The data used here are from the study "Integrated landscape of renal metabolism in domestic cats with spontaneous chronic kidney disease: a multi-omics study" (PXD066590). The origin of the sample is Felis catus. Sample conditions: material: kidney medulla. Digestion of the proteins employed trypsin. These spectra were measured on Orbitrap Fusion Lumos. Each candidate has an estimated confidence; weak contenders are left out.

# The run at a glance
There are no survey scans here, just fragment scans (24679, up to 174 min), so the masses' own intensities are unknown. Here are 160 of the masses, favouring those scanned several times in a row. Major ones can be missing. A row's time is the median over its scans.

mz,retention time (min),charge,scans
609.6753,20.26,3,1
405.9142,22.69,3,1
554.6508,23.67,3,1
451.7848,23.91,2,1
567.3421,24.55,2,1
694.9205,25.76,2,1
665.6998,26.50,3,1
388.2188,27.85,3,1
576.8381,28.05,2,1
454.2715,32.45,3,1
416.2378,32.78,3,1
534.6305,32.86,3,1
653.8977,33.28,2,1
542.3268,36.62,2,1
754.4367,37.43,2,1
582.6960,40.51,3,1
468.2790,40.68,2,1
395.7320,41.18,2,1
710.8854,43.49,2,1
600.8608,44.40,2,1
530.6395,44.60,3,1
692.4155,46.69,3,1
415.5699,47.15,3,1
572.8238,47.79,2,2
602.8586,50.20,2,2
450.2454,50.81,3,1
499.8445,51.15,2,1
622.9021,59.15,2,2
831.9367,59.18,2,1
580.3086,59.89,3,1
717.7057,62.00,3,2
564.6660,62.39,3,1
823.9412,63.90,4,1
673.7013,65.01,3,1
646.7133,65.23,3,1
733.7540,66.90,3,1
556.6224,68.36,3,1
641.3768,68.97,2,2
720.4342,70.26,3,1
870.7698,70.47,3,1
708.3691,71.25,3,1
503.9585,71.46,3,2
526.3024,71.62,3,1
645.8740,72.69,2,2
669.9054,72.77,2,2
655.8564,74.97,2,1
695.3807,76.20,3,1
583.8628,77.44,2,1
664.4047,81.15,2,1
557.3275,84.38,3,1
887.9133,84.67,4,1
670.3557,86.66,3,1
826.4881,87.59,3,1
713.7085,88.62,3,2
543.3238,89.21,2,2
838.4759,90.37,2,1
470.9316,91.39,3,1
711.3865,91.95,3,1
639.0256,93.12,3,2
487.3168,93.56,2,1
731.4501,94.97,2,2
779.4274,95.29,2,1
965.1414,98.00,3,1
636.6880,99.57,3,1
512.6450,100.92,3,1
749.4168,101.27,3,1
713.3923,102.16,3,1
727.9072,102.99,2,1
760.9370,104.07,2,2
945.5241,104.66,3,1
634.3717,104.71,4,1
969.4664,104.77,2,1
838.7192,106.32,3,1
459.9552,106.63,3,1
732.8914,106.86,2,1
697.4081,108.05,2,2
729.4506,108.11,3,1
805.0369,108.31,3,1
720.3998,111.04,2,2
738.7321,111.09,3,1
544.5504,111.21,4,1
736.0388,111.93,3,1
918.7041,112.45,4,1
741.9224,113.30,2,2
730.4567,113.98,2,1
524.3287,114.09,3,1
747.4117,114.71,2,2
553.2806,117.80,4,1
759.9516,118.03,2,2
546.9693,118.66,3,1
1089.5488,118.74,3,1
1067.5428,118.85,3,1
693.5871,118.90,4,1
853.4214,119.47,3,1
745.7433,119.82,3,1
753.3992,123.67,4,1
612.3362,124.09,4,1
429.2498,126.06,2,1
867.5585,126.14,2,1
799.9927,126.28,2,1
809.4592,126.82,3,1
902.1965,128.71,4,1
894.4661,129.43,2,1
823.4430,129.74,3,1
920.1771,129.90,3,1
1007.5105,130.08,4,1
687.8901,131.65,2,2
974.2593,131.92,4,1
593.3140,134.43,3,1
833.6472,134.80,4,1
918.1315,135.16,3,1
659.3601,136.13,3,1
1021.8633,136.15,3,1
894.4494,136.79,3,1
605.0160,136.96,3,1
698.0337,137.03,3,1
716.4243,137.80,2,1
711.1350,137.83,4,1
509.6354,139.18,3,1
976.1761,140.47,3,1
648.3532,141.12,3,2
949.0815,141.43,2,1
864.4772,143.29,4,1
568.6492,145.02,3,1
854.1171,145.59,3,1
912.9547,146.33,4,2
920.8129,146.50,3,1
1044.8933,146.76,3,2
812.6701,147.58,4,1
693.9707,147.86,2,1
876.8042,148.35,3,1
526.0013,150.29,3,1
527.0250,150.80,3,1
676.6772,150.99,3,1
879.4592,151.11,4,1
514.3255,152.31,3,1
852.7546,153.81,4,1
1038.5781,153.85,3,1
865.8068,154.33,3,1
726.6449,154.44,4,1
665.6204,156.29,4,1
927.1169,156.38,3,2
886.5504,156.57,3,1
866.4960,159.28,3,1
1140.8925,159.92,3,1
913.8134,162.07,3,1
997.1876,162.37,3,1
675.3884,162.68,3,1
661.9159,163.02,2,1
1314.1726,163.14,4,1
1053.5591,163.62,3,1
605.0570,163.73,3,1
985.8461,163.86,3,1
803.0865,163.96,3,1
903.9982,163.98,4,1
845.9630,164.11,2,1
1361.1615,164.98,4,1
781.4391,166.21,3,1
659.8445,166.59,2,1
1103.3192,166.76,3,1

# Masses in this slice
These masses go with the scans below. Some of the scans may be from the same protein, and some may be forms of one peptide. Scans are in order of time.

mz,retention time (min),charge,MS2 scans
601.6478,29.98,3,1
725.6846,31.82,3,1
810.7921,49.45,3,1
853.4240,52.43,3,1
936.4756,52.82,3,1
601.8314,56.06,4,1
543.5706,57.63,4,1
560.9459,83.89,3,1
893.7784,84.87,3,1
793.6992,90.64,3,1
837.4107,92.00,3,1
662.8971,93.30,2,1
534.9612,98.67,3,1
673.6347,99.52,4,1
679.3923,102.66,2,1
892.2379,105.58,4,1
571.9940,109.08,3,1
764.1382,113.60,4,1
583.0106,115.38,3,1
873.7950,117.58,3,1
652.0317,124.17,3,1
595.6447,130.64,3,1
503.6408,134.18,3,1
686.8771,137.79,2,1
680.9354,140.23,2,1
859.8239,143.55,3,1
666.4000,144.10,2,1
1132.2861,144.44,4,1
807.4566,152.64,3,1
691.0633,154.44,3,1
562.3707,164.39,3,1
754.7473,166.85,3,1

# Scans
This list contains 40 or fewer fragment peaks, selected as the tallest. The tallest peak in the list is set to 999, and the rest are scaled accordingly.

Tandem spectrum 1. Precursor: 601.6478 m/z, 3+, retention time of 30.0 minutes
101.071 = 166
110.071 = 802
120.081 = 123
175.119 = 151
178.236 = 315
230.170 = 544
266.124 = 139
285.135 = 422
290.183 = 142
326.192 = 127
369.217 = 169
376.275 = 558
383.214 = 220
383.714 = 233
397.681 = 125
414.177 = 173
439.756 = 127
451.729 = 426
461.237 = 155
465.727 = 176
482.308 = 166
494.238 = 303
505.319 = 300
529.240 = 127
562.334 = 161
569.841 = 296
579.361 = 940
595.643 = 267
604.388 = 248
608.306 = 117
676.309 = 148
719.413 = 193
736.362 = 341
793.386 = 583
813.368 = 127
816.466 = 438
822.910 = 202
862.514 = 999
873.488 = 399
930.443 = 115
Fragment assignments: immonium Q (101.071), immonium H (110.071), immonium F (120.081), tag ion (230.170), y1 (376.275), b2 (461.237), b6 2+ (465.727), b7 2+ (494.238), y2 (505.319), precursor-H2O 3+ (595.643), y3 (604.388), b3 (608.306), y4 (719.413), b4 (736.362), b5 (793.386), y5 (816.466), y6 (873.488), b6 (930.443)
Possible identities:
  [TMT6plex]-AC[Carbamidomethyl]FQGHGPDVEK[TMT6plex] | 99%
Source protein: Rho GTPase activating protein 17 (ARHGAP17, A0ABI7YBR3)

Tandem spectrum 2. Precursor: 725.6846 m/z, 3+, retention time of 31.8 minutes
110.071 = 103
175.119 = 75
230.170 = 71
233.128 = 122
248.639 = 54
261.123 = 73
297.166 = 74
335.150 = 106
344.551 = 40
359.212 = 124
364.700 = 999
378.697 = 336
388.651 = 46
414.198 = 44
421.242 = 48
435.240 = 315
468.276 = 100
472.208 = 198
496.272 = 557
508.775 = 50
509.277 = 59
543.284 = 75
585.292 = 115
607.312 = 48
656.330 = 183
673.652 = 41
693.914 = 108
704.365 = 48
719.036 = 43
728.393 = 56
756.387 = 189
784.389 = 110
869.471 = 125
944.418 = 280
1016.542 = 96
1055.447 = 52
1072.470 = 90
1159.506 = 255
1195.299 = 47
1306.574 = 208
Fragment assignments: immonium H (110.071), y1 (175.119), tag ion (230.170), internal-PY-CO (233.128), b2 2+ (248.639), internal-PY (261.123), b3 2+ (297.166), y2 (335.150), b1 (359.212), b4 2+ (378.697), b5 2+ (435.240), a2 (468.276), y3 (472.208), b2 (496.272), b6 2+ (508.775), b6 2+ 13C (509.277), b7-H2O 2+ (543.284), y4 (585.292), b8-H2O 2+ (607.312), y5 (656.330), a4 (728.393), b4 (756.387), y6 (784.389), b5 (869.471), y7 (944.418), b6 (1016.542), y8-NH3 (1055.447), y8 (1072.470), y9 (1159.506), y10 (1306.574)
Possible identities:
  [TMT6plex]-EHPYLFSQC[Carbamidomethyl]QAIHC[Carbamidomethyl]R | 99%
Source protein: Leukotriene A(4) hydrolase (LTA4H, A0ABI7XWI5)

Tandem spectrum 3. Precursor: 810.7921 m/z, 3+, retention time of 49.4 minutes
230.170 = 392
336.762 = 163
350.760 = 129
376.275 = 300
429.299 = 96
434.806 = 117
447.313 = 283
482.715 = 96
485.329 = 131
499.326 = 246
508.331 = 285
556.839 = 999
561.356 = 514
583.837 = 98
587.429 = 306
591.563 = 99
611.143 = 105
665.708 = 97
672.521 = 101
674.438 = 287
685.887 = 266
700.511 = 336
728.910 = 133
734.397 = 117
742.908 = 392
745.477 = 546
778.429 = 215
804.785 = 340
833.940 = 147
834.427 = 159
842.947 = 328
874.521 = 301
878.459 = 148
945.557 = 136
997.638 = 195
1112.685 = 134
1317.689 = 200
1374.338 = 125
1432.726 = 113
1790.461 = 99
Fragment assignments: tag ion (230.170), b2 2+ (350.760), y1 (376.275), y2-H2O (429.299), b4 2+ (434.806), y2 (447.313), b5 2+ (499.326), b6 2+ (556.839), y3 (561.356), b1 (587.429), a2 (672.521), y4 (674.438), b9 2+ (685.887), b2 (700.511), b10-NH3 2+ (734.397), b10 2+ (742.908), y5 (745.477), b11 2+ (778.429), precursor-NH3 3+ (804.785), b12-H2O 2+ (833.940), b12-NH3 2+ (834.427), b12 2+ (842.947), y6 (874.521), b13 2+ (878.459), y7 (945.557), b5 (997.638), y11 (1317.689), y12 (1432.726)
Possible identities:
  [TMT6plex]-K[TMT6plex]LPAEN[Deamidated]GSNNAEALNAK[TMT6plex] selected as M+1 | 90%
Source protein: Myosin light chain kinase, smooth muscle (MYLK, A0ABI7XTJ0)

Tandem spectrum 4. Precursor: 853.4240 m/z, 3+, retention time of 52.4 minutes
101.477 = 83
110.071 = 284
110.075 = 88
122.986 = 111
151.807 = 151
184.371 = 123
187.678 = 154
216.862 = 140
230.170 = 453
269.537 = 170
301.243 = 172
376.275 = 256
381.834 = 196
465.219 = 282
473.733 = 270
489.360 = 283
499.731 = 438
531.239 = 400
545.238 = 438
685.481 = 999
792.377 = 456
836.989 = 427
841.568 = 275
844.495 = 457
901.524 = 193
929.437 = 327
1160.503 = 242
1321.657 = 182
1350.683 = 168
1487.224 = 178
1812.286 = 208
Fragment assignments: none
Possible identities: no peptide assigned

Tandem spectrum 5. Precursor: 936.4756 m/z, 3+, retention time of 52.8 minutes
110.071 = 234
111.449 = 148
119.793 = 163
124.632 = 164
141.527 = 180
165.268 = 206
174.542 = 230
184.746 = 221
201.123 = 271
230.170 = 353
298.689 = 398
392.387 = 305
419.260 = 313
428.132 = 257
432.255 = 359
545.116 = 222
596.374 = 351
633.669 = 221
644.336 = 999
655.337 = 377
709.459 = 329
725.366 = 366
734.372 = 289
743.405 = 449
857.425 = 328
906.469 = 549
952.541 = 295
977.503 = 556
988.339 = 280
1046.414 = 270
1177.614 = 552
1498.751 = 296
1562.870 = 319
Fragment assignments: immonium H (110.071), internal-TV (201.123), tag ion (230.170), b3 2+ (298.689), b5 2+ (419.260), y4 (432.255), b3 (596.374), y6 (644.336), b9 2+ (655.337), b4 (709.459), b11-H2O 2+ (725.366), b11 2+ (734.372), y7 (743.405), b13-H2O 2+ (857.425), y8 (906.469), b6 (952.541), y9 (977.503), y11 (1177.614), y14 (1498.751)
Possible identities:
  K[TMT6plex]THIQDNQDGTYTVAYVPDVTGR | 60%
  [TMT6plex]-KTHIQDNQDGTYTVAYVPDVTGR | 40%
Too few site-determining ions to place the modification firmly.
Source protein: Calponin-homology (CH) domain-containing protein (FLNA, A0ABI7VSR4)

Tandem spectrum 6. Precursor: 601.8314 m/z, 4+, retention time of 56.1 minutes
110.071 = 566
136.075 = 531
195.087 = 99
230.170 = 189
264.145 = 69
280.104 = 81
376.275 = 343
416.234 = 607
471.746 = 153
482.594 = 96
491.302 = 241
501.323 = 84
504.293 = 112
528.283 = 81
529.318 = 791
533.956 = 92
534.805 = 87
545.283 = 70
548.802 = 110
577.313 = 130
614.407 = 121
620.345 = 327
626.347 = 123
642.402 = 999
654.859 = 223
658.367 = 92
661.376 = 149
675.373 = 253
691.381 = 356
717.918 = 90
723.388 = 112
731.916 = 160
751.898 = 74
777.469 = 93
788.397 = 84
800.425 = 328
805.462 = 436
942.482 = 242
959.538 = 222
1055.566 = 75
Fragment assignments: immonium H (110.071), immonium Y (136.075), internal-GH (195.087), tag ion (230.170), y1 (376.275), b2 (416.234), y6 2+ (471.746), y11 3+ (482.594), y2 (491.302), a3 (501.323), y7 2+ (528.283), b3 (529.318), internal-PGHGPV (545.283), b8 2+ (548.802), b9 2+ (577.313), a4 (614.407), y3 (620.345), y9 2+ (626.347), b4 (642.402), y10 2+ (654.859), b11 2+ (675.373), y4 (691.381), y11 2+ (723.388), b12 2+ (731.916), y12 2+ (751.898), a5 (777.469), y5-NH3 (788.397), y13 2+ (800.425), b5 (805.462), y6 (942.482), b7 (959.538), y7 (1055.566)
Possible identities:
  [TMT6plex]-ADIIYPGHGPVIHNAEDK[TMT6plex] | 99%
Source protein: Endoribonuclease LACTB2 (LACTB2, A0ABI7W6Y1)

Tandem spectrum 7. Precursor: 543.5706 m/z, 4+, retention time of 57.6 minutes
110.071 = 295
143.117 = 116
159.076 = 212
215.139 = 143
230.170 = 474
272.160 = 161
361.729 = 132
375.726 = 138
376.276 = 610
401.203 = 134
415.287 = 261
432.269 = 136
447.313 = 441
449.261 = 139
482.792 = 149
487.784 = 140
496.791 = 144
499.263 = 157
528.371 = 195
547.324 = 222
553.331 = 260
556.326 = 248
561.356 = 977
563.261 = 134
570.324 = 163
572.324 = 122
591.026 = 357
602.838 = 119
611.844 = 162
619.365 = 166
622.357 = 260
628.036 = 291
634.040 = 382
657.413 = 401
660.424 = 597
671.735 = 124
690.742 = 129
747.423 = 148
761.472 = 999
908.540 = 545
Fragment assignments: immonium H (110.071), b2 (159.076), tag ion (230.170), b3 (272.160), y1 (376.276), b4 (401.203), internal-GK[TMT6plex] (415.287), y2 (447.313), internal-LGK[TMT6plex] (528.371), y11 3+ (553.331), y3 (561.356), y12 3+ (591.026), y9 2+ (622.357), y13 3+ (634.040), internal-ELGK[TMT6plex] (657.413), y4 (660.424), y14 3+ (671.735), y15 3+ (690.742), b12-H2O 2+ (747.423), y5 (761.472), y6 (908.540)
Possible identities:
  TGIELGK[TMT6plex]PTHFTVNAK[TMT6plex] | 99%
Source protein: Calponin-homology (CH) domain-containing protein (FLNA, A0ABI7VSR4)

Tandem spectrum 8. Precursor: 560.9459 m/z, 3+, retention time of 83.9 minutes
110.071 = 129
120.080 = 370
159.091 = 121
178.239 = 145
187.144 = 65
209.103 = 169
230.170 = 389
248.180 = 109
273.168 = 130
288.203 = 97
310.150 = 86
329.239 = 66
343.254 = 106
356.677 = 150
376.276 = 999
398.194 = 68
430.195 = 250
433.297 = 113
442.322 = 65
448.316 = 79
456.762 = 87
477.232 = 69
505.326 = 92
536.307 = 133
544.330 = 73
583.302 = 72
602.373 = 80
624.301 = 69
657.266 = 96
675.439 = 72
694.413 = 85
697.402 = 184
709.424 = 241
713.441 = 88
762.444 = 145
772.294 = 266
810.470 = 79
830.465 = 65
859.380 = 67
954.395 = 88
Fragment assignments: immonium H (110.071), immonium F (120.080), immonium W (159.091), b2 (209.103), tag ion (230.170), y2-NH3 2+ (273.168), b3 (310.150), y1 (376.276), b6 (657.266), y3 (709.424), b7 (772.294), y4 (810.470), b9-H2O (954.395)
Possible identities:
  AHTMTDDVTFWK[TMT6plex] | 99%
Source protein: Clathrin heavy chain (CLTC, A0ABI7Z5T9)

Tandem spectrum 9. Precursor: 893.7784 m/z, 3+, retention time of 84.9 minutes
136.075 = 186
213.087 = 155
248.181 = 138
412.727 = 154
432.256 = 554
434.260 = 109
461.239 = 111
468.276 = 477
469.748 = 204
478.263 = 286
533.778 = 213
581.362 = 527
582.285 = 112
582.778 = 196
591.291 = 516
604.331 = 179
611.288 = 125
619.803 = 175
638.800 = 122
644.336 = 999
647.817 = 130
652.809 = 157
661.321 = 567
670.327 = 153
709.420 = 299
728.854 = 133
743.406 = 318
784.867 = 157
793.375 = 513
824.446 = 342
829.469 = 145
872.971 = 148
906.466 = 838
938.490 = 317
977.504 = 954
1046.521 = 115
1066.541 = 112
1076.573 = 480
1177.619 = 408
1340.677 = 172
Fragment assignments: immonium Y (136.075), internal-PD (213.087), b5 2+ (412.727), y4 (432.256), b6-NH3 2+ (461.239), b2 (468.276), b6 2+ (469.748), b7 2+ (533.778), b3 (581.362), b8-H2O 2+ (582.285), b8-NH3 2+ (582.778), b8 2+ (591.291), b9-NH3 2+ (611.288), b9 2+ (619.803), y6 (644.336), b10-H2O 2+ (661.321), b10 2+ (670.327), b4 (709.420), y7 (743.406), b12-H2O 2+ (793.375), b5 (824.446), y8 (906.466), b6 (938.490), y9 (977.504), b7 (1066.541), y10 (1076.573), y11 (1177.619), y12 (1340.677)
Possible identities:
  [TMT6plex]-THIQDNQDGTYTVAYVPDVTGR | 99%
Source protein: Calponin-homology (CH) domain-containing protein (FLNA, A0ABI7VSR4)

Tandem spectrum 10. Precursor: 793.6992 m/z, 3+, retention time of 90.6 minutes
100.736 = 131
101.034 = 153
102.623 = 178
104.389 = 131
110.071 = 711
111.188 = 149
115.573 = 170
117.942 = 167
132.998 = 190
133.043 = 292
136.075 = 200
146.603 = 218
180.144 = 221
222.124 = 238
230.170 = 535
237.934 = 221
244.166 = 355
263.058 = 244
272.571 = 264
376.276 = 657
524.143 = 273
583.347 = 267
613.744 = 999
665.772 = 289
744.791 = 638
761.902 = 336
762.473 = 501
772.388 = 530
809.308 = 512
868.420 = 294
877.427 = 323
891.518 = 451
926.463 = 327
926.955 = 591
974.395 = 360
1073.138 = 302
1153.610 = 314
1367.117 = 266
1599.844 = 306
Fragment assignments: immonium H (110.071), immonium C(cam) (133.043), immonium Y (136.075), tag ion (230.170), y1 (376.276), b8 2+ (613.744), b10 2+ (744.791), y4 (762.473), b11 2+ (809.308), y5 (891.518), b6 (974.395), y7 (1153.610)
Possible identities:
  [TMT6plex]-SYSSC[Carbamidomethyl]C[Carbamidomethyl]HDFDELC[Carbamidomethyl]LK[TMT6plex] | 90%
Source protein: SMB domain-containing protein (ENPP2, A0ABI7XWY4)

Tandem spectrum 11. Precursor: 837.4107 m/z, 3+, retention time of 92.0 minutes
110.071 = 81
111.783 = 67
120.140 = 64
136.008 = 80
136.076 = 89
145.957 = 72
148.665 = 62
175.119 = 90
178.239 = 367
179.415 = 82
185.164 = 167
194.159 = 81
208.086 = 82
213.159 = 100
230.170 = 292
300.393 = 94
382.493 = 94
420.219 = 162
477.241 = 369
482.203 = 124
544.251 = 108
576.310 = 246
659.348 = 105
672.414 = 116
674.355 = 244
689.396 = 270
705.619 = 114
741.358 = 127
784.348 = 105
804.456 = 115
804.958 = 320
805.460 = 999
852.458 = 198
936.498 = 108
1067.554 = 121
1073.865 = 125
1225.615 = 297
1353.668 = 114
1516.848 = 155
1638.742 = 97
Fragment assignments: immonium Y (136.076), y1 (175.119), tag ion (230.170), y4 (420.219), y5 (477.241), y6 (576.310), y7 (689.396), y8 (852.458), y10 (1067.554), y12 (1225.615), y13 (1353.668)
Possible identities:
  [TMT6plex]-GC[Carbamidomethyl]NPGPMTLQGTNTYLVGTGSR | 90%
Source protein: Endoribonuclease LACTB2 (LACTB2, A0ABI7W6Y1)

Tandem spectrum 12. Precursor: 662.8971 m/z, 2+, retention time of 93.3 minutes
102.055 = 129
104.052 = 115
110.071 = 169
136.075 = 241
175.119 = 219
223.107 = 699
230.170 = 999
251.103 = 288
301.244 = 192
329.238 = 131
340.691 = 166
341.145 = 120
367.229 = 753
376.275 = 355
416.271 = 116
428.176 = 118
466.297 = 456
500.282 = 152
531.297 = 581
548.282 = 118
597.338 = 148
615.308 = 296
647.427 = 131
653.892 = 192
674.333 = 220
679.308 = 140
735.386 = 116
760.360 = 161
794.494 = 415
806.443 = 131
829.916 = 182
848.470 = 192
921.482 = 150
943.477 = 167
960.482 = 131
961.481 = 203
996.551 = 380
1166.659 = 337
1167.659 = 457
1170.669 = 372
Fragment assignments: tag ion (230.170), a1 (301.244), b1 (329.238), y1 (376.275), b2 (416.271), b3 (531.297), y4 (647.427), precursor-H2O 2+ (653.892), b5 (735.386), y5 (794.494), b6 (848.470), y7 (996.551)
Possible identities:
  [TMT6plex]-VSDFGLTK[TMT6plex] | 99%
Source protein: Tyrosine-protein kinase (CSK, A0ABI8A1D8)

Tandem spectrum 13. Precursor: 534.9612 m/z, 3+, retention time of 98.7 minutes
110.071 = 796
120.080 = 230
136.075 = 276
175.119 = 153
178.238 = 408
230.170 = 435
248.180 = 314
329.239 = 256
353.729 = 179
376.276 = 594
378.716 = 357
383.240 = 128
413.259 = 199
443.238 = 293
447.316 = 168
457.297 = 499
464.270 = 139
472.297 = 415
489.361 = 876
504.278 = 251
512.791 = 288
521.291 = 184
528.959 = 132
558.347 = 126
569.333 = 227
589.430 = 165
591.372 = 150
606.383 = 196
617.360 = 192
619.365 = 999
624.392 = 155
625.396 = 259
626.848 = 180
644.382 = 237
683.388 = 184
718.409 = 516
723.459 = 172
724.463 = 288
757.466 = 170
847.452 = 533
Fragment assignments: immonium H (110.071), immonium F (120.080), y1 (175.119), tag ion (230.170), b4 2+ (378.716), b5 2+ (443.238), b2 (472.297), y4 (504.278), precursor-H2O 3+ (528.959), a3 (591.372), y5 (617.360), b3 (619.365), y6 (718.409), y7 (847.452)
Possible identities:
  [TMT6plex]-ELFHETLESLR | 99%
Source protein: Myosin heavy chain 14 (MYH14, A0ABI8A7B1)

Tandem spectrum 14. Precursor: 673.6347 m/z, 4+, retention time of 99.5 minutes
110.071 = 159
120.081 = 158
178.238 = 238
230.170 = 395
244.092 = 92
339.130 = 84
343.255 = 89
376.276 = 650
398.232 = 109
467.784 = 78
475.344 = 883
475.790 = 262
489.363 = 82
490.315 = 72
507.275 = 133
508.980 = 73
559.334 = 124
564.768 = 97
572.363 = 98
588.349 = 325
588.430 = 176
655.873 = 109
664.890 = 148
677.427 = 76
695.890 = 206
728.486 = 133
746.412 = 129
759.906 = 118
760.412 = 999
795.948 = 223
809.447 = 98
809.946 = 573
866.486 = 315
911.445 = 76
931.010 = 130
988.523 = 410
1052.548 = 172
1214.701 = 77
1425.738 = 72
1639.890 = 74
Fragment assignments: immonium F (120.081), tag ion (230.170), internal-DQ (244.092), y1 (376.276), y2 (475.344), b4 2+ (475.790), b6 2+ (588.349), y3 (588.430), b8 2+ (695.890), b9 2+ (760.412), b10 2+ (809.946), b11 2+ (866.486), b12 2+ (931.010), b13 2+ (988.523), b14 2+ (1052.548)
Possible identities:
  [TMT6plex]-FESK[TMT6plex]PQSQEVIEDQIVK[TMT6plex] | 99%
Source protein: Myosin light chain kinase, smooth muscle (MYLK, A0ABI7XTJ0)

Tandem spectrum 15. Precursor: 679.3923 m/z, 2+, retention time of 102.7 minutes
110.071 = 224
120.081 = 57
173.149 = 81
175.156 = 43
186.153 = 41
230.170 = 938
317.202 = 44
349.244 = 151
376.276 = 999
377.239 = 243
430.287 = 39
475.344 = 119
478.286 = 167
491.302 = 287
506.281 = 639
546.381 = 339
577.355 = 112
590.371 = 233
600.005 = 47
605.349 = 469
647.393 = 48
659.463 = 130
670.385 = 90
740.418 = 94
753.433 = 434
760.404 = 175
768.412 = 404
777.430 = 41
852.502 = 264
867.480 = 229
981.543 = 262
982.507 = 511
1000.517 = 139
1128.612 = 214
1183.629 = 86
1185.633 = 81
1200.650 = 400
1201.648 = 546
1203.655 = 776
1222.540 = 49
Fragment assignments: immonium F (120.081), tag ion (230.170), a1 (349.244), y1 (376.276), b1 (377.239), a2 (478.286), y2 (491.302), b2 (506.281), a3 (577.355), y3 (590.371), b3 (605.349), precursor-H2O 2+ (670.385), a4 (740.418), y4 (753.433), b4 (768.412), y5 (852.502), b5 (867.480), y6 (981.543), b6 (982.507)
Possible identities:
  [TMT6plex]-FEVYVDK[TMT6plex] | 99%
Source protein: Calponin-homology (CH) domain-containing protein (FLNA, A0ABI7VSR4)

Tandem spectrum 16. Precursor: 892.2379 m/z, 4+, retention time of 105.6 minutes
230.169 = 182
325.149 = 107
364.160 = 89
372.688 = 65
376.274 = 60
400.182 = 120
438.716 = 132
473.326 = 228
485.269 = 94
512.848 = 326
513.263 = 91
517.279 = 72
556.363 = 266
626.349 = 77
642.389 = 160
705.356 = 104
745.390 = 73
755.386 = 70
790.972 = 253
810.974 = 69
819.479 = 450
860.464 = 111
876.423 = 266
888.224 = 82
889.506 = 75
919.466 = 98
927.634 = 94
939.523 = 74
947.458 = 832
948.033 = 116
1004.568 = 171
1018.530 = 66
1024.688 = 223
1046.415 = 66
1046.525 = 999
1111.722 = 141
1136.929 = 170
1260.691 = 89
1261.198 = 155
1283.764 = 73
Fragment assignments: tag ion (230.169), y1 (376.274), internal-PSSAG (400.182), y2 (473.326), y5 2+ (512.848), internal-PSSAGI (513.263), b3 (517.279), y6 2+ (556.363), y8 2+ (642.389), b5 (705.356), y11 2+ (790.972), y12-NH3 2+ (810.974), y12 2+ (819.479), b8 (876.423), a9 (919.466), y4 (927.634), y14-NH3 2+ (939.523), b9 (947.458), y14 2+ (948.033), y15 2+ (1004.568), a10 (1018.530), y5 (1024.688), b10 (1046.525), y6 (1111.722), y21 2+ (1260.691), y21 2+ 13C (1261.198), y8 (1283.764)
Possible identities:
  [TMT6plex]-AESSTGGGAVPSSAGILEQGPSLGDSPPK[TMT6plex]PK[TMT6plex] | 99%
Source protein: Rho GTPase activating protein 17 (ARHGAP17, A0ABI7YBR3)

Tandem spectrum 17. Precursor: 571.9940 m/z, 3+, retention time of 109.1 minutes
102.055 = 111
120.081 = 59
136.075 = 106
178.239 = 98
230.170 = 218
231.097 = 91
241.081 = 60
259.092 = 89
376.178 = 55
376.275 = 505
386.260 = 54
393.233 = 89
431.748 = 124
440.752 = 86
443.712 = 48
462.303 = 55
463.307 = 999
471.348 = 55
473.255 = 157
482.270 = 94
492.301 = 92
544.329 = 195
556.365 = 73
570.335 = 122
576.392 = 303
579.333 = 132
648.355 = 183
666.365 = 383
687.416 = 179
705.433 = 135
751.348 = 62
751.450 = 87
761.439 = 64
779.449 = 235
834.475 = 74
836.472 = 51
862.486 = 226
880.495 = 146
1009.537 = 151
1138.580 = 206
Fragment assignments: immonium E (102.055), immonium Y (136.075), tag ion (230.170), internal-TE (231.097), internal-EE-H2O (241.081), internal-EE (259.092), y1 (376.275), b1 (393.233), y2 (463.307), b2 (492.301), y3 (576.392), b3 (579.333), b4-H2O (648.355), b4 (666.365), y4-H2O (687.416), y4 (705.433), a5 (751.450), b5-H2O (761.439), b5 (779.449), y5 (834.475), b6-H2O (862.486), b6 (880.495), b7 (1009.537), b8 (1138.580)
Possible identities:
  [TMT6plex]-YVSSLTEEISK[TMT6plex] | 99%
Source protein: L-type lectin-like domain-containing protein (LMAN1, A0ABI7XWC2)

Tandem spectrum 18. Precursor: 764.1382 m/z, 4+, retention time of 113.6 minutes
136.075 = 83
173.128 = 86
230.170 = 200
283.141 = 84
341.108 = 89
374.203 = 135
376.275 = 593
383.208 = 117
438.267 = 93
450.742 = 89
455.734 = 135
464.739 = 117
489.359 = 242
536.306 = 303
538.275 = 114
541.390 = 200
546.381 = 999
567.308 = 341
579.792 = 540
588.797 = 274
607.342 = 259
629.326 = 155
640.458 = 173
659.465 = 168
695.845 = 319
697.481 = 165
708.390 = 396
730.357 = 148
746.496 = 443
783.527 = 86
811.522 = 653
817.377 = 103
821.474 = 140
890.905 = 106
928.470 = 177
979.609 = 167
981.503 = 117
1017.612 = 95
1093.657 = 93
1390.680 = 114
Fragment assignments: immonium Y (136.075), tag ion (230.170), b5-H2O 2+ (374.203), y1 (376.275), b5 2+ (383.208), b2 (438.267), b6-H2O 2+ (455.734), b6 2+ (464.739), y2 (489.359), b7 2+ (538.275), y3 (546.381), b3 (567.308), b8-H2O 2+ (579.792), b8 2+ (588.797), b9-H2O 2+ (629.326), y4 (659.465), b10 2+ (695.845), y5 (746.496), b12-H2O 2+ (817.377), b13 2+ (890.905), b6 (928.470), y8 (1017.612), b10 (1390.680)
Possible identities:
  [TMT6plex]-AHEPTYFTVDC[Carbamidomethyl]TEAGQGDVSIGIK[TMT6plex] | 99%
Source protein: Calponin-homology (CH) domain-containing protein (FLNA, A0ABI7VSR4)

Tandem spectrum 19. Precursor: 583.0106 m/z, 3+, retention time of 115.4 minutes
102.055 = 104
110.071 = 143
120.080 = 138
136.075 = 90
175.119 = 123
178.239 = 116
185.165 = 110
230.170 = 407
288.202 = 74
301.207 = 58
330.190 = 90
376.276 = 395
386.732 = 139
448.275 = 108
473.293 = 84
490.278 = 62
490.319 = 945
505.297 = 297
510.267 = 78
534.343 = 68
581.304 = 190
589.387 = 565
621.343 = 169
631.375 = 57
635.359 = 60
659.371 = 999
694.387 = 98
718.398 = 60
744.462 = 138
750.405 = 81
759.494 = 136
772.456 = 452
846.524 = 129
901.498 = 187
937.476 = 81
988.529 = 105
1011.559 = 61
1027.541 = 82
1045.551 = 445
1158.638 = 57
Fragment assignments: immonium E (102.055), immonium F (120.080), tag ion (230.170), b1 (301.207), y1 (376.276), b2 (448.275), y2-NH3 (473.293), y2 (490.319), b3 (505.297), y3 (589.387), a5 (631.375), b5 (659.371), a6 (744.462), y5 (759.494), b6 (772.456), y6 (846.524), b7 (901.498), b8 (988.529), b9-H2O (1027.541), b9 (1045.551), b10 (1158.638)
Possible identities:
  [TMT6plex]-AFGPGLESGLVNK[TMT6plex] | 99%
Source protein: a variant or close relative of Calponin-homology (CH) domain-containing protein (FLNA, A0ABI7VSR4)

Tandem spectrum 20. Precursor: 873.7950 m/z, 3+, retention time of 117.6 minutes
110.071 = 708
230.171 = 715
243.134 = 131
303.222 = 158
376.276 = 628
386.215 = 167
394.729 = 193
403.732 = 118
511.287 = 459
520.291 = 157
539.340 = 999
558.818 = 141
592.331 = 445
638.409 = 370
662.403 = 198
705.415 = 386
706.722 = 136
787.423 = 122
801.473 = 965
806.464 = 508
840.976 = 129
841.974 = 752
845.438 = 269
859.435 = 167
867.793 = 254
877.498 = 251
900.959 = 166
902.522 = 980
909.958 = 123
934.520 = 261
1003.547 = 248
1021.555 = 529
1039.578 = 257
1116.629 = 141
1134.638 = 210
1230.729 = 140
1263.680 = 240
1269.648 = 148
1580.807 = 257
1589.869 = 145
Fragment assignments: immonium H (110.071), tag ion (230.171), internal-LE (243.134), a1 (303.222), y1 (376.276), y6-H2O 2+ (511.287), y6 2+ (520.291), y2 (539.340), b3 (592.331), y3 (638.409), b4 (705.415), y4 (801.473), b5 (806.464), b14 2+ (859.435), precursor-H2O 3+ (867.793), b6 (877.498), b15-H2O 2+ (900.959), y5 (902.522), b15 2+ (909.958), b7 (934.520), b8-H2O (1003.547), b8 (1021.555), y6 (1039.578), b9-H2O (1116.629), b9 (1134.638), b10 (1263.680), b13 (1580.807)
Possible identities:
  [TMT6plex]-TFNLTAGSLESTEHTYVYK[TMT6plex] | 99%
Source protein: Pyridoxal-dependent decarboxylase domain-containing protein 1 (PDXDC1, A0ABI7Y0Y9)

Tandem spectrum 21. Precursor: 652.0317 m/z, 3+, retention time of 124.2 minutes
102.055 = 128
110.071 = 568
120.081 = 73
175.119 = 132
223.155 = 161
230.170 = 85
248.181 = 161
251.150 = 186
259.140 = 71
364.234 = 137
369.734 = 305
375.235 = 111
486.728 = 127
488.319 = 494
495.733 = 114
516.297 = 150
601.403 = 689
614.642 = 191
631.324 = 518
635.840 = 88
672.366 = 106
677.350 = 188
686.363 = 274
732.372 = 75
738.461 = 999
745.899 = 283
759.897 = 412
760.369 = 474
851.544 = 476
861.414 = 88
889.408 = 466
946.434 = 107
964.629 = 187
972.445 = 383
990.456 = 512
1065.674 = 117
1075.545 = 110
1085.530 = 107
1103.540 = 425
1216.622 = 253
Fragment assignments: immonium E (102.055), immonium H (110.071), y1 (175.119), internal-IH-CO (223.155), tag ion (230.170), internal-IH (251.150), y2-NH3 (259.140), internal-LIH (364.234), y6 2+ (369.734), y3 (375.235), y4 (488.319), b4 (516.297), y5 (601.403), b5 (631.324), b11 2+ (677.350), a6 (732.372), y6 (738.461), b6 (760.369), y7 (851.544), a7 (861.414), b7 (889.408), y8 (964.629), b8-H2O (972.445), b8 (990.456), y9 (1065.674), a9 (1075.545), b9-H2O (1085.530), b9 (1103.540), b10 (1216.622)
Possible identities:
  [TMT6plex]-GAGTDEETLIHIIVTR | 99%
Source protein: Annexin (ANXA13, A0ABI7YC11)

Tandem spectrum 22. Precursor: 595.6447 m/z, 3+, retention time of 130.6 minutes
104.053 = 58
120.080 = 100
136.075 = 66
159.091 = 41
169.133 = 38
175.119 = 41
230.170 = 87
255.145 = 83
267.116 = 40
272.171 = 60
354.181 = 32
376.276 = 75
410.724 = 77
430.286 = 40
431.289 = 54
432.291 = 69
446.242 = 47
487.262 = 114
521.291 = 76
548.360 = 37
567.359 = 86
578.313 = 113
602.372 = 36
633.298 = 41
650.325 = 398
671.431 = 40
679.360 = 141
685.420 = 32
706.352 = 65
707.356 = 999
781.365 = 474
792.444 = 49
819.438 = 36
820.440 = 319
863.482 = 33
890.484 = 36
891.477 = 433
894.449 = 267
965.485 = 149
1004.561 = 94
Fragment assignments: immonium M (104.053), immonium F (120.080), immonium Y (136.075), y1 (175.119), tag ion (230.170), y2-NH3 (255.145), y2 (272.171), y4 (487.262), b3 (521.291), b4 (578.313), y5-NH3 (633.298), y5 (650.325), a5 (679.360), y12 2+ (706.352), b5 (707.356), y6 (781.365), a6 (792.444), b6 (820.440), a7 (863.482), b7 (891.477), y7 (894.449), y8 (965.485), b8 (1004.561)
Possible identities:
  [TMT6plex]-GSFGELALMYNTPR | 99%
Source protein: cAMP-dependent protein kinase type II-alpha regulatory subunit (PRKAR2A, A0ABI8AAM4)

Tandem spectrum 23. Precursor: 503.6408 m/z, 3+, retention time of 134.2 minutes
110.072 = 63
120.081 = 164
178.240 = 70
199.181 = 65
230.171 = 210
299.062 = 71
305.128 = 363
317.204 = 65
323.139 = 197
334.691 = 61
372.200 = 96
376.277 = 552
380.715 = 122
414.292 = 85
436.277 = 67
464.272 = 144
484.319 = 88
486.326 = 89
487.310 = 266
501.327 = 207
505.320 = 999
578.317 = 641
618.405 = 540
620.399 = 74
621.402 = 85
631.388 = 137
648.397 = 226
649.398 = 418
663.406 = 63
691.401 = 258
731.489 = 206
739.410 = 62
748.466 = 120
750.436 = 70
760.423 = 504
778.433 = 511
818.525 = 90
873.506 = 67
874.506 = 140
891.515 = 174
Fragment assignments: immonium F (120.081), tag ion (230.171), b1 (317.204), y1 (376.277), a2 (436.277), b2 (464.272), y2-H2O (487.310), y2 (505.320), b3 (578.317), y3 (618.405), a4 (663.406), b4 (691.401), y4 (731.489), a5 (750.436), b5-H2O (760.423), b5 (778.433), y5 (818.525), b6-H2O (873.506), b6 (891.515)
Possible identities:
  [TMT6plex]-SFNLSLLEK[TMT6plex] | 99%
Source protein: Acylamino-acid-releasing enzyme (RNF123, A0ABI7ZM50)

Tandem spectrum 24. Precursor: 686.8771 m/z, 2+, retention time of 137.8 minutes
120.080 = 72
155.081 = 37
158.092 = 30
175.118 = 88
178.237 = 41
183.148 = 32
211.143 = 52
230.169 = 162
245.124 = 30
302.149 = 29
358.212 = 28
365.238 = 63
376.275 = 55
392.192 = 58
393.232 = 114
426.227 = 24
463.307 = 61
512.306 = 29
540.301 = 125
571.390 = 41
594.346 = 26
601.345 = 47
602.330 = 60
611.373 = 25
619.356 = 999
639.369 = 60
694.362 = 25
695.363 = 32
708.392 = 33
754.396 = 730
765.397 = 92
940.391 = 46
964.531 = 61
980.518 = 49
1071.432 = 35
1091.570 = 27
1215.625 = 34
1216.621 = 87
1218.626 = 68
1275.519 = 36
Fragment assignments: immonium F (120.080), y1-NH3 (158.092), y1 (175.118), internal-PL-CO (183.148), internal-PL (211.143), tag ion (230.169), y2-NH3 (245.124), internal-PLF (358.212), a1 (365.238), y3-NH3 (392.192), b1 (393.232), a2 (512.306), b2 (540.301), y5-H2O (601.345), y5-NH3 (602.330), a3 (611.373), y5 (619.356), b3 (639.369), b4 (754.396), b6 (964.531), y8 (980.518)
Possible identities:
  [TMT6plex]-YFVDPLFSR | 99%
Source protein: NADP-dependent oxidoreductase domain-containing protein (AKR1C3, A0ABI7XTY8)

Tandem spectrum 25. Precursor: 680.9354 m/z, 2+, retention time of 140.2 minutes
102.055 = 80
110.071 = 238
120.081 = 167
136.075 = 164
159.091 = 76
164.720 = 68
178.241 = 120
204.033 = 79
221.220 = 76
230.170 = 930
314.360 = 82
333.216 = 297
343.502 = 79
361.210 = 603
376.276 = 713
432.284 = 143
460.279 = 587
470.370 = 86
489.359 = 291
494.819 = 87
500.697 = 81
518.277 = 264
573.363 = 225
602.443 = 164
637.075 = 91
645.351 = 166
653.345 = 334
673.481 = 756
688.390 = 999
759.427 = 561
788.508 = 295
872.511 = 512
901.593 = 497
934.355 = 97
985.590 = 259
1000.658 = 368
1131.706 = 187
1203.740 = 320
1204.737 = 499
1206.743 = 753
Fragment assignments: immonium E (102.055), tag ion (230.170), a1 (333.216), b1 (361.210), y1 (376.276), a2 (432.284), b2 (460.279), y2 (489.359), b3 (573.363), y5 (788.508), b6 (872.511), y6 (901.593), b7 (985.590), y7 (1000.658)
Possible identities:
  [TMT6plex]-MVLEVALK[TMT6plex] | 95%
Source protein: FA complementation group L (FANCL, A0ABI7VQZ9)

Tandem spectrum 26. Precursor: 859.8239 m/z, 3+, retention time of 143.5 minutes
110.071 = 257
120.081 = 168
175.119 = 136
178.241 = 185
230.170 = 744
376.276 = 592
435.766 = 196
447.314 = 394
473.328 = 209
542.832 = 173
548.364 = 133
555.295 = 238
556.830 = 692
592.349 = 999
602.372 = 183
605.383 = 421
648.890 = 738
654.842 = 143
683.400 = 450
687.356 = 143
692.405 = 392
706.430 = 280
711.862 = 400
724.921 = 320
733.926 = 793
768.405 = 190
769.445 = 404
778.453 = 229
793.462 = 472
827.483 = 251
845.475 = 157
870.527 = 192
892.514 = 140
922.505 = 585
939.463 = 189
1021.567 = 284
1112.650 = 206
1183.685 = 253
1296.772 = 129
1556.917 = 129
Fragment assignments: tag ion (230.170), y1 (376.276), b5 2+ (435.766), y2 (447.314), y3 (548.364), b7 2+ (556.830), b8 2+ (592.349), y4 (605.383), b9 2+ (648.890), b10-H2O 2+ (683.400), b10 2+ (692.405), y5 (706.430), b11-H2O 2+ (733.926), b12-H2O 2+ (769.445), b12 2+ (778.453), y6 (793.462), b5 (870.527), y7 (922.505), y8 (1021.567), b7 (1112.650), b8 (1183.685), b9 (1296.772)
Possible identities:
  [TMT6plex]-RELLELEALSTAVESTGTAK[TMT6plex] selected as M+1 | 99%
Source protein: Major vault protein (MVP, A0ABI7ZBV4)

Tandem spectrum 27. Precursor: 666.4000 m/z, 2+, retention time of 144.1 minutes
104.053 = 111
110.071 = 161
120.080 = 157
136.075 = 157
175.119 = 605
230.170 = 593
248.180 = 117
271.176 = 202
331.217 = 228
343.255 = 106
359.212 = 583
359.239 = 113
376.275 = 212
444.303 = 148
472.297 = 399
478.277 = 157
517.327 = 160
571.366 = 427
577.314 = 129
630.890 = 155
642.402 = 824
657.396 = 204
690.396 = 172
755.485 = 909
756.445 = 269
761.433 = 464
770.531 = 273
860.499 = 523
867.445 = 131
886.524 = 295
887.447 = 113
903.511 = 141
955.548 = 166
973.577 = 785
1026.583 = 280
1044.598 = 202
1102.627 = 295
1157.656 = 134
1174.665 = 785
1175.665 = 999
Fragment assignments: immonium M (104.053), y1 (175.119), tag ion (230.170), y2-NH3 (271.176), a1 (331.217), b1 (359.212), y3 (359.239), a2 (444.303), b2 (472.297), b3 (571.366), y5 (577.314), b4 (642.402), precursor-H2O 2+ (657.396), y6 (690.396), b5 (755.485), y7 (761.433), y8 (860.499), b6 (886.524), b7-H2O (955.548), b8-H2O (1026.583), b8 (1044.598)
Possible identities:
  [TMT6plex]-ELVALMSAIR | 99%
Source protein: Leukotriene A(4) hydrolase (LTA4H, A0ABI7XWI5)

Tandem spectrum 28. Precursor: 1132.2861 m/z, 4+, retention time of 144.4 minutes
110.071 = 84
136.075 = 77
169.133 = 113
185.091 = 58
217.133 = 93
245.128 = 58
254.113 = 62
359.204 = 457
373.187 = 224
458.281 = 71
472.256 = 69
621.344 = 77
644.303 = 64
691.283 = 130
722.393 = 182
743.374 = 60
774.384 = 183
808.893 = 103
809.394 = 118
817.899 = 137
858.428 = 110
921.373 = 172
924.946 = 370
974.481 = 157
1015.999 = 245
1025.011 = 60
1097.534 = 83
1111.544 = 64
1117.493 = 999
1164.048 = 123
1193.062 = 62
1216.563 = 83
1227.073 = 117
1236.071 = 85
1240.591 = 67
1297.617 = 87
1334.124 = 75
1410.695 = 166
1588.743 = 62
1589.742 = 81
Fragment assignments: immonium H (110.071), immonium Y (136.075), internal-SP (185.091), internal-PF-CO (217.133), internal-PF (245.128), y3 (359.204), internal-PFQ (373.187), b2 (458.281), internal-PFQV (472.256), b3 (621.344), internal-PSSPFQ (644.303), y6 (691.283), b4 (722.393), b11 2+ (774.384), b12-H2O 2+ (808.893), b12-H2O 2+ 13C (809.394), b12 2+ (817.899), b13-H2O 2+ (858.428), y8 (921.373), b14 2+ (924.946), b15 2+ (974.481), b16-H2O 2+ (1015.999), b16 2+ (1025.011), b17-H2O 2+ (1097.534), b7 (1111.544), y10 (1117.493), b18 2+ (1164.048), y11 (1216.563), b20-H2O 2+ (1227.073), b20 2+ (1236.071), b8 (1240.591), b9 (1297.617), b10 (1410.695), y14 (1588.743), y14 13C (1589.742)
Possible identities:
  [TMT6plex]-VEYTPYEEGLHSVDVTYDGSPVPSSPFQVPVTEGC[Carbamidomethyl]DPSR | 99%
Source protein: Calponin-homology (CH) domain-containing protein (FLNA, A0ABI7VSR4)

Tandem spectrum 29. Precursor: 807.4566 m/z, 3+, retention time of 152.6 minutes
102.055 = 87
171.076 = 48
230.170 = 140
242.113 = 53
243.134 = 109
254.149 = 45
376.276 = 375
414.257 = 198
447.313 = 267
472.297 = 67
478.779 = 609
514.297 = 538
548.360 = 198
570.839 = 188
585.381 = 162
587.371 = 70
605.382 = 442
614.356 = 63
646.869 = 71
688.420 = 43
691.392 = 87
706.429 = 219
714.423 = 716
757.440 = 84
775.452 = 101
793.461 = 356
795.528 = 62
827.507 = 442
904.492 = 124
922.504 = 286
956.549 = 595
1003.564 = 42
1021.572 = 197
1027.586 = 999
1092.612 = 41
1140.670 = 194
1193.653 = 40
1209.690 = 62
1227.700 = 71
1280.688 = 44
Fragment assignments: immonium E (102.055), tag ion (230.170), internal-LE (243.134), y1 (376.276), y2 (447.313), b2 (472.297), y3 (548.360), b3 (585.381), y4-H2O (587.371), y4 (605.382), y5-H2O (688.420), y5 (706.429), b4 (714.423), y6-H2O (775.452), y6 (793.461), b5 (827.507), y7-H2O (904.492), y7 (922.504), b6 (956.549), y8-H2O (1003.564), y8 (1021.572), b7 (1027.586), y9 (1092.612), b8 (1140.670), y10 (1193.653), b9-H2O (1209.690), b9 (1227.700), y11 (1280.688)
Possible identities:
  [TMT6plex]-ELLELEALSTAVESTGTAK[TMT6plex] | 99%
Source protein: Major vault protein (MVP, A0ABI7ZBV4)

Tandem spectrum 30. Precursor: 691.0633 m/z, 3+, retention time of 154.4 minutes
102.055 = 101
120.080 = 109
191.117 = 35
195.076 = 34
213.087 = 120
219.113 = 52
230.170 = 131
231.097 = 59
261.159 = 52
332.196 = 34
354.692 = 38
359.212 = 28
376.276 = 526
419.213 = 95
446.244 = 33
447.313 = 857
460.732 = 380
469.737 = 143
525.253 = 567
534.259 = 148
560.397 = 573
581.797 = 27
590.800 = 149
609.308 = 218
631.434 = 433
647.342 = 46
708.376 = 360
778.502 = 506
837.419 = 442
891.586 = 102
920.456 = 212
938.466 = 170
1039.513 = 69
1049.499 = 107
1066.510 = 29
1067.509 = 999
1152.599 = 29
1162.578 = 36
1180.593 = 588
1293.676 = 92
Fragment assignments: immonium E (102.055), immonium F (120.080), internal-FA-CO (191.117), internal-ET-H2O (213.087), internal-FA (219.113), tag ion (230.170), internal-ET (231.097), internal-IF (261.159), internal-IFA (332.196), b1 (359.212), y1 (376.276), b2 (446.244), y2 (447.313), y3 (560.397), b3 (609.308), y4 (631.434), b4 (708.376), y5 (778.502), b5 (837.419), y6 (891.586), b6-H2O (920.456), b6 (938.466), a7 (1039.513), b7-H2O (1049.499), b7 (1067.509), a8 (1152.599), b8-H2O (1162.578), b8 (1180.593), b9 (1293.676)
Possible identities:
  [TMT6plex]-ESYVETELIFALAK[TMT6plex] | 99%
Source protein: Clathrin heavy chain (CLTC, A0ABI7Z5T9)

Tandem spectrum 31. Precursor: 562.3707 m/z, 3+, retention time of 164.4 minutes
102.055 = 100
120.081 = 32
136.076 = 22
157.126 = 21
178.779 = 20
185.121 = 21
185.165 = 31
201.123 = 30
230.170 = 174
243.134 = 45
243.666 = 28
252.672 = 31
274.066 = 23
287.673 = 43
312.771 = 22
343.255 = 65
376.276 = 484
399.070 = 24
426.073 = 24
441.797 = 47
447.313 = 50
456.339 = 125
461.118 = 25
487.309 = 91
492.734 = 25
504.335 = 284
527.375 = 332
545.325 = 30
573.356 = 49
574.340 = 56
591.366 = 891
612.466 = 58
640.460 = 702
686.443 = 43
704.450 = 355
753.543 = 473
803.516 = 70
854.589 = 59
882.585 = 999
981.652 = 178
Fragment assignments: immonium E (102.055), internal-LS (201.123), tag ion (230.170), internal-LE (243.134), y2 2+ (252.672), y3-NH3 2+ (287.673), b1 (343.255), y1 (376.276), b2 (456.339), y2-NH3 (487.309), y2 (504.335), b3 (527.375), y3-H2O (573.356), y3-NH3 (574.340), y3 (591.366), a4 (612.466), b4 (640.460), y4-H2O (686.443), y4 (704.450), b5 (753.543), y5 (803.516), a6 (854.589), b6 (882.585), b7 (981.652)
Possible identities:
  [TMT6plex]-LIALLEVLSQK[TMT6plex] | 99%
Source protein: Calponin-homology (CH) domain-containing protein (FLNA, A0ABI7VSR4)

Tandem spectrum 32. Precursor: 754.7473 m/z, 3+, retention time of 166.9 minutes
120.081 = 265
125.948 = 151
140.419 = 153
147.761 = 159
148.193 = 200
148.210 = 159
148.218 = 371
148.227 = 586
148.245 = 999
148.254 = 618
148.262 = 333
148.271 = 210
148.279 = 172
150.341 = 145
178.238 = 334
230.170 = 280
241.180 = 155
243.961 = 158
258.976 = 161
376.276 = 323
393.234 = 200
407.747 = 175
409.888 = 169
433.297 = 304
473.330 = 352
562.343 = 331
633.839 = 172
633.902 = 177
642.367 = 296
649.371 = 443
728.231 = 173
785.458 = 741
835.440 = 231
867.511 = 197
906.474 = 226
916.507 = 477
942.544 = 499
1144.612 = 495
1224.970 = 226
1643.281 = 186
Fragment assignments: tag ion (230.170), y1 (376.276), y2 (433.297), y3 (562.343), y4 (649.371), b5 (785.458), y6 (906.474), b6 (916.507), b8 (1144.612)
Possible identities:
  [TMT6plex]-AIIEEMLDVLEQSEGK[TMT6plex] | 99%
Source protein: Pyroglutamyl-peptidase I (PGPEP1, A0ABI7YPP7)

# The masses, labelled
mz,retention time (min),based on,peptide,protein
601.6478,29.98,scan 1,[TMT6plex]-AC[Carbamidomethyl]FQGHGPDVEK[TMT6plex],ARHGAP17
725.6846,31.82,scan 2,[TMT6plex]-EHPYLFSQC[Carbamidomethyl]QAIHC[Carbamidomethyl]R,LTA4H
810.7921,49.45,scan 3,[TMT6plex]-K[TMT6plex]LPAEN[Deamidated]GSNNAEALNAK[TMT6plex] selected as M+1,MYLK
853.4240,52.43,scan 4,unknown,-
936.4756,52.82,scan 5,K[TMT6plex]THIQDNQDGTYTVAYVPDVTGR (site uncertain),FLNA
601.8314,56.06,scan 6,[TMT6plex]-ADIIYPGHGPVIHNAEDK[TMT6plex],LACTB2
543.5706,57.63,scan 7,TGIELGK[TMT6plex]PTHFTVNAK[TMT6plex],FLNA
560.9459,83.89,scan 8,AHTMTDDVTFWK[TMT6plex],CLTC
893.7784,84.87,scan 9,[TMT6plex]-THIQDNQDGTYTVAYVPDVTGR,FLNA
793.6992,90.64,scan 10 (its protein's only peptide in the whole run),[TMT6plex]-SYSSC[Carbamidomethyl]C[Carbamidomethyl]HDFDELC[Carbamidomethyl]LK[TMT6plex],ENPP2 (rests on one peptide)
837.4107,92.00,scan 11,[TMT6plex]-GC[Carbamidomethyl]NPGPMTLQGTNTYLVGTGSR,LACTB2
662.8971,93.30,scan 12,[TMT6plex]-VSDFGLTK[TMT6plex],CSK
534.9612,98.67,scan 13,[TMT6plex]-ELFHETLESLR,MYH14
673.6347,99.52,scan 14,[TMT6plex]-FESK[TMT6plex]PQSQEVIEDQIVK[TMT6plex],MYLK
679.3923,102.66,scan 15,[TMT6plex]-FEVYVDK[TMT6plex],FLNA
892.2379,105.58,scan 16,[TMT6plex]-AESSTGGGAVPSSAGILEQGPSLGDSPPK[TMT6plex]PK[TMT6plex],ARHGAP17
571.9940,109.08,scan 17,[TMT6plex]-YVSSLTEEISK[TMT6plex],LMAN1
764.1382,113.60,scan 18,[TMT6plex]-AHEPTYFTVDC[Carbamidomethyl]TEAGQGDVSIGIK[TMT6plex],FLNA
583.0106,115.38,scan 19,[TMT6plex]-AFGPGLESGLVNK[TMT6plex],a variant or close relative of FLNA
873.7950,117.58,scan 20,[TMT6plex]-TFNLTAGSLESTEHTYVYK[TMT6plex],PDXDC1
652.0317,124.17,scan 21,[TMT6plex]-GAGTDEETLIHIIVTR,ANXA13
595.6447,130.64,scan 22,[TMT6plex]-GSFGELALMYNTPR,PRKAR2A
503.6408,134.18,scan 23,[TMT6plex]-SFNLSLLEK[TMT6plex],RNF123
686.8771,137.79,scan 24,[TMT6plex]-YFVDPLFSR,AKR1C3
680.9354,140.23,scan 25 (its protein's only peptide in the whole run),[TMT6plex]-MVLEVALK[TMT6plex],FANCL (rests on one peptide)
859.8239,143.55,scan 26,[TMT6plex]-RELLELEALSTAVESTGTAK[TMT6plex] selected as M+1,MVP
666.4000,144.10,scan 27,[TMT6plex]-ELVALMSAIR,LTA4H
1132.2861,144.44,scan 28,[TMT6plex]-VEYTPYEEGLHSVDVTYDGSPVPSSPFQVPVTEGC[Carbamidomethyl]DPSR,FLNA
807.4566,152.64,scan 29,[TMT6plex]-ELLELEALSTAVESTGTAK[TMT6plex],MVP
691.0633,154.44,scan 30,[TMT6plex]-ESYVETELIFALAK[TMT6plex],CLTC
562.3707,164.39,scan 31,[TMT6plex]-LIALLEVLSQK[TMT6plex],FLNA
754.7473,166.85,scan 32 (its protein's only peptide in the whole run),[TMT6plex]-AIIEEMLDVLEQSEGK[TMT6plex],PGPEP1 (rests on one peptide)

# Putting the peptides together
- Scans 1 and 16: 2 peptides of Rho GTPase activating protein 17 (ARHGAP17, A0ABI7YBR3). These scans cover residues 52-63 and 548-578 of its 853 residues.
- Scans 2 and 27: 2 peptides of Leukotriene A(4) hydrolase (LTA4H, A0ABI7XWI5). These scans cover residues 128-142 and 166-175 of its 619 residues.
- Scans 3 and 14: 2 peptides of Myosin light chain kinase, smooth muscle (MYLK, A0ABI7XTJ0). These scans cover residues 427-443 and 1001-1017 of its 2047 residues.
- Scans 5, 7, 9, 15, 18, 19, 28 and 31: 8 peptides of Calponin-homology (CH) domain-containing protein (FLNA, A0ABI7VSR4) or of its close relatives.
- Scans 6 and 11: 2 peptides of Endoribonuclease LACTB2 (LACTB2, A0ABI7W6Y1). These scans cover residues 20-41 and 192-209 of its 288 residues.
- Scans 8 and 30: 2 peptides of Clathrin heavy chain (CLTC, A0ABI7Z5T9). These scans cover residues 101-112 and 1166-1179 of its 1682 residues.
- Scans 26 and 29: 2 peptides of Major vault protein (MVP, A0ABI7ZBV4). These scans cover residues 704-723 of its 890 residues.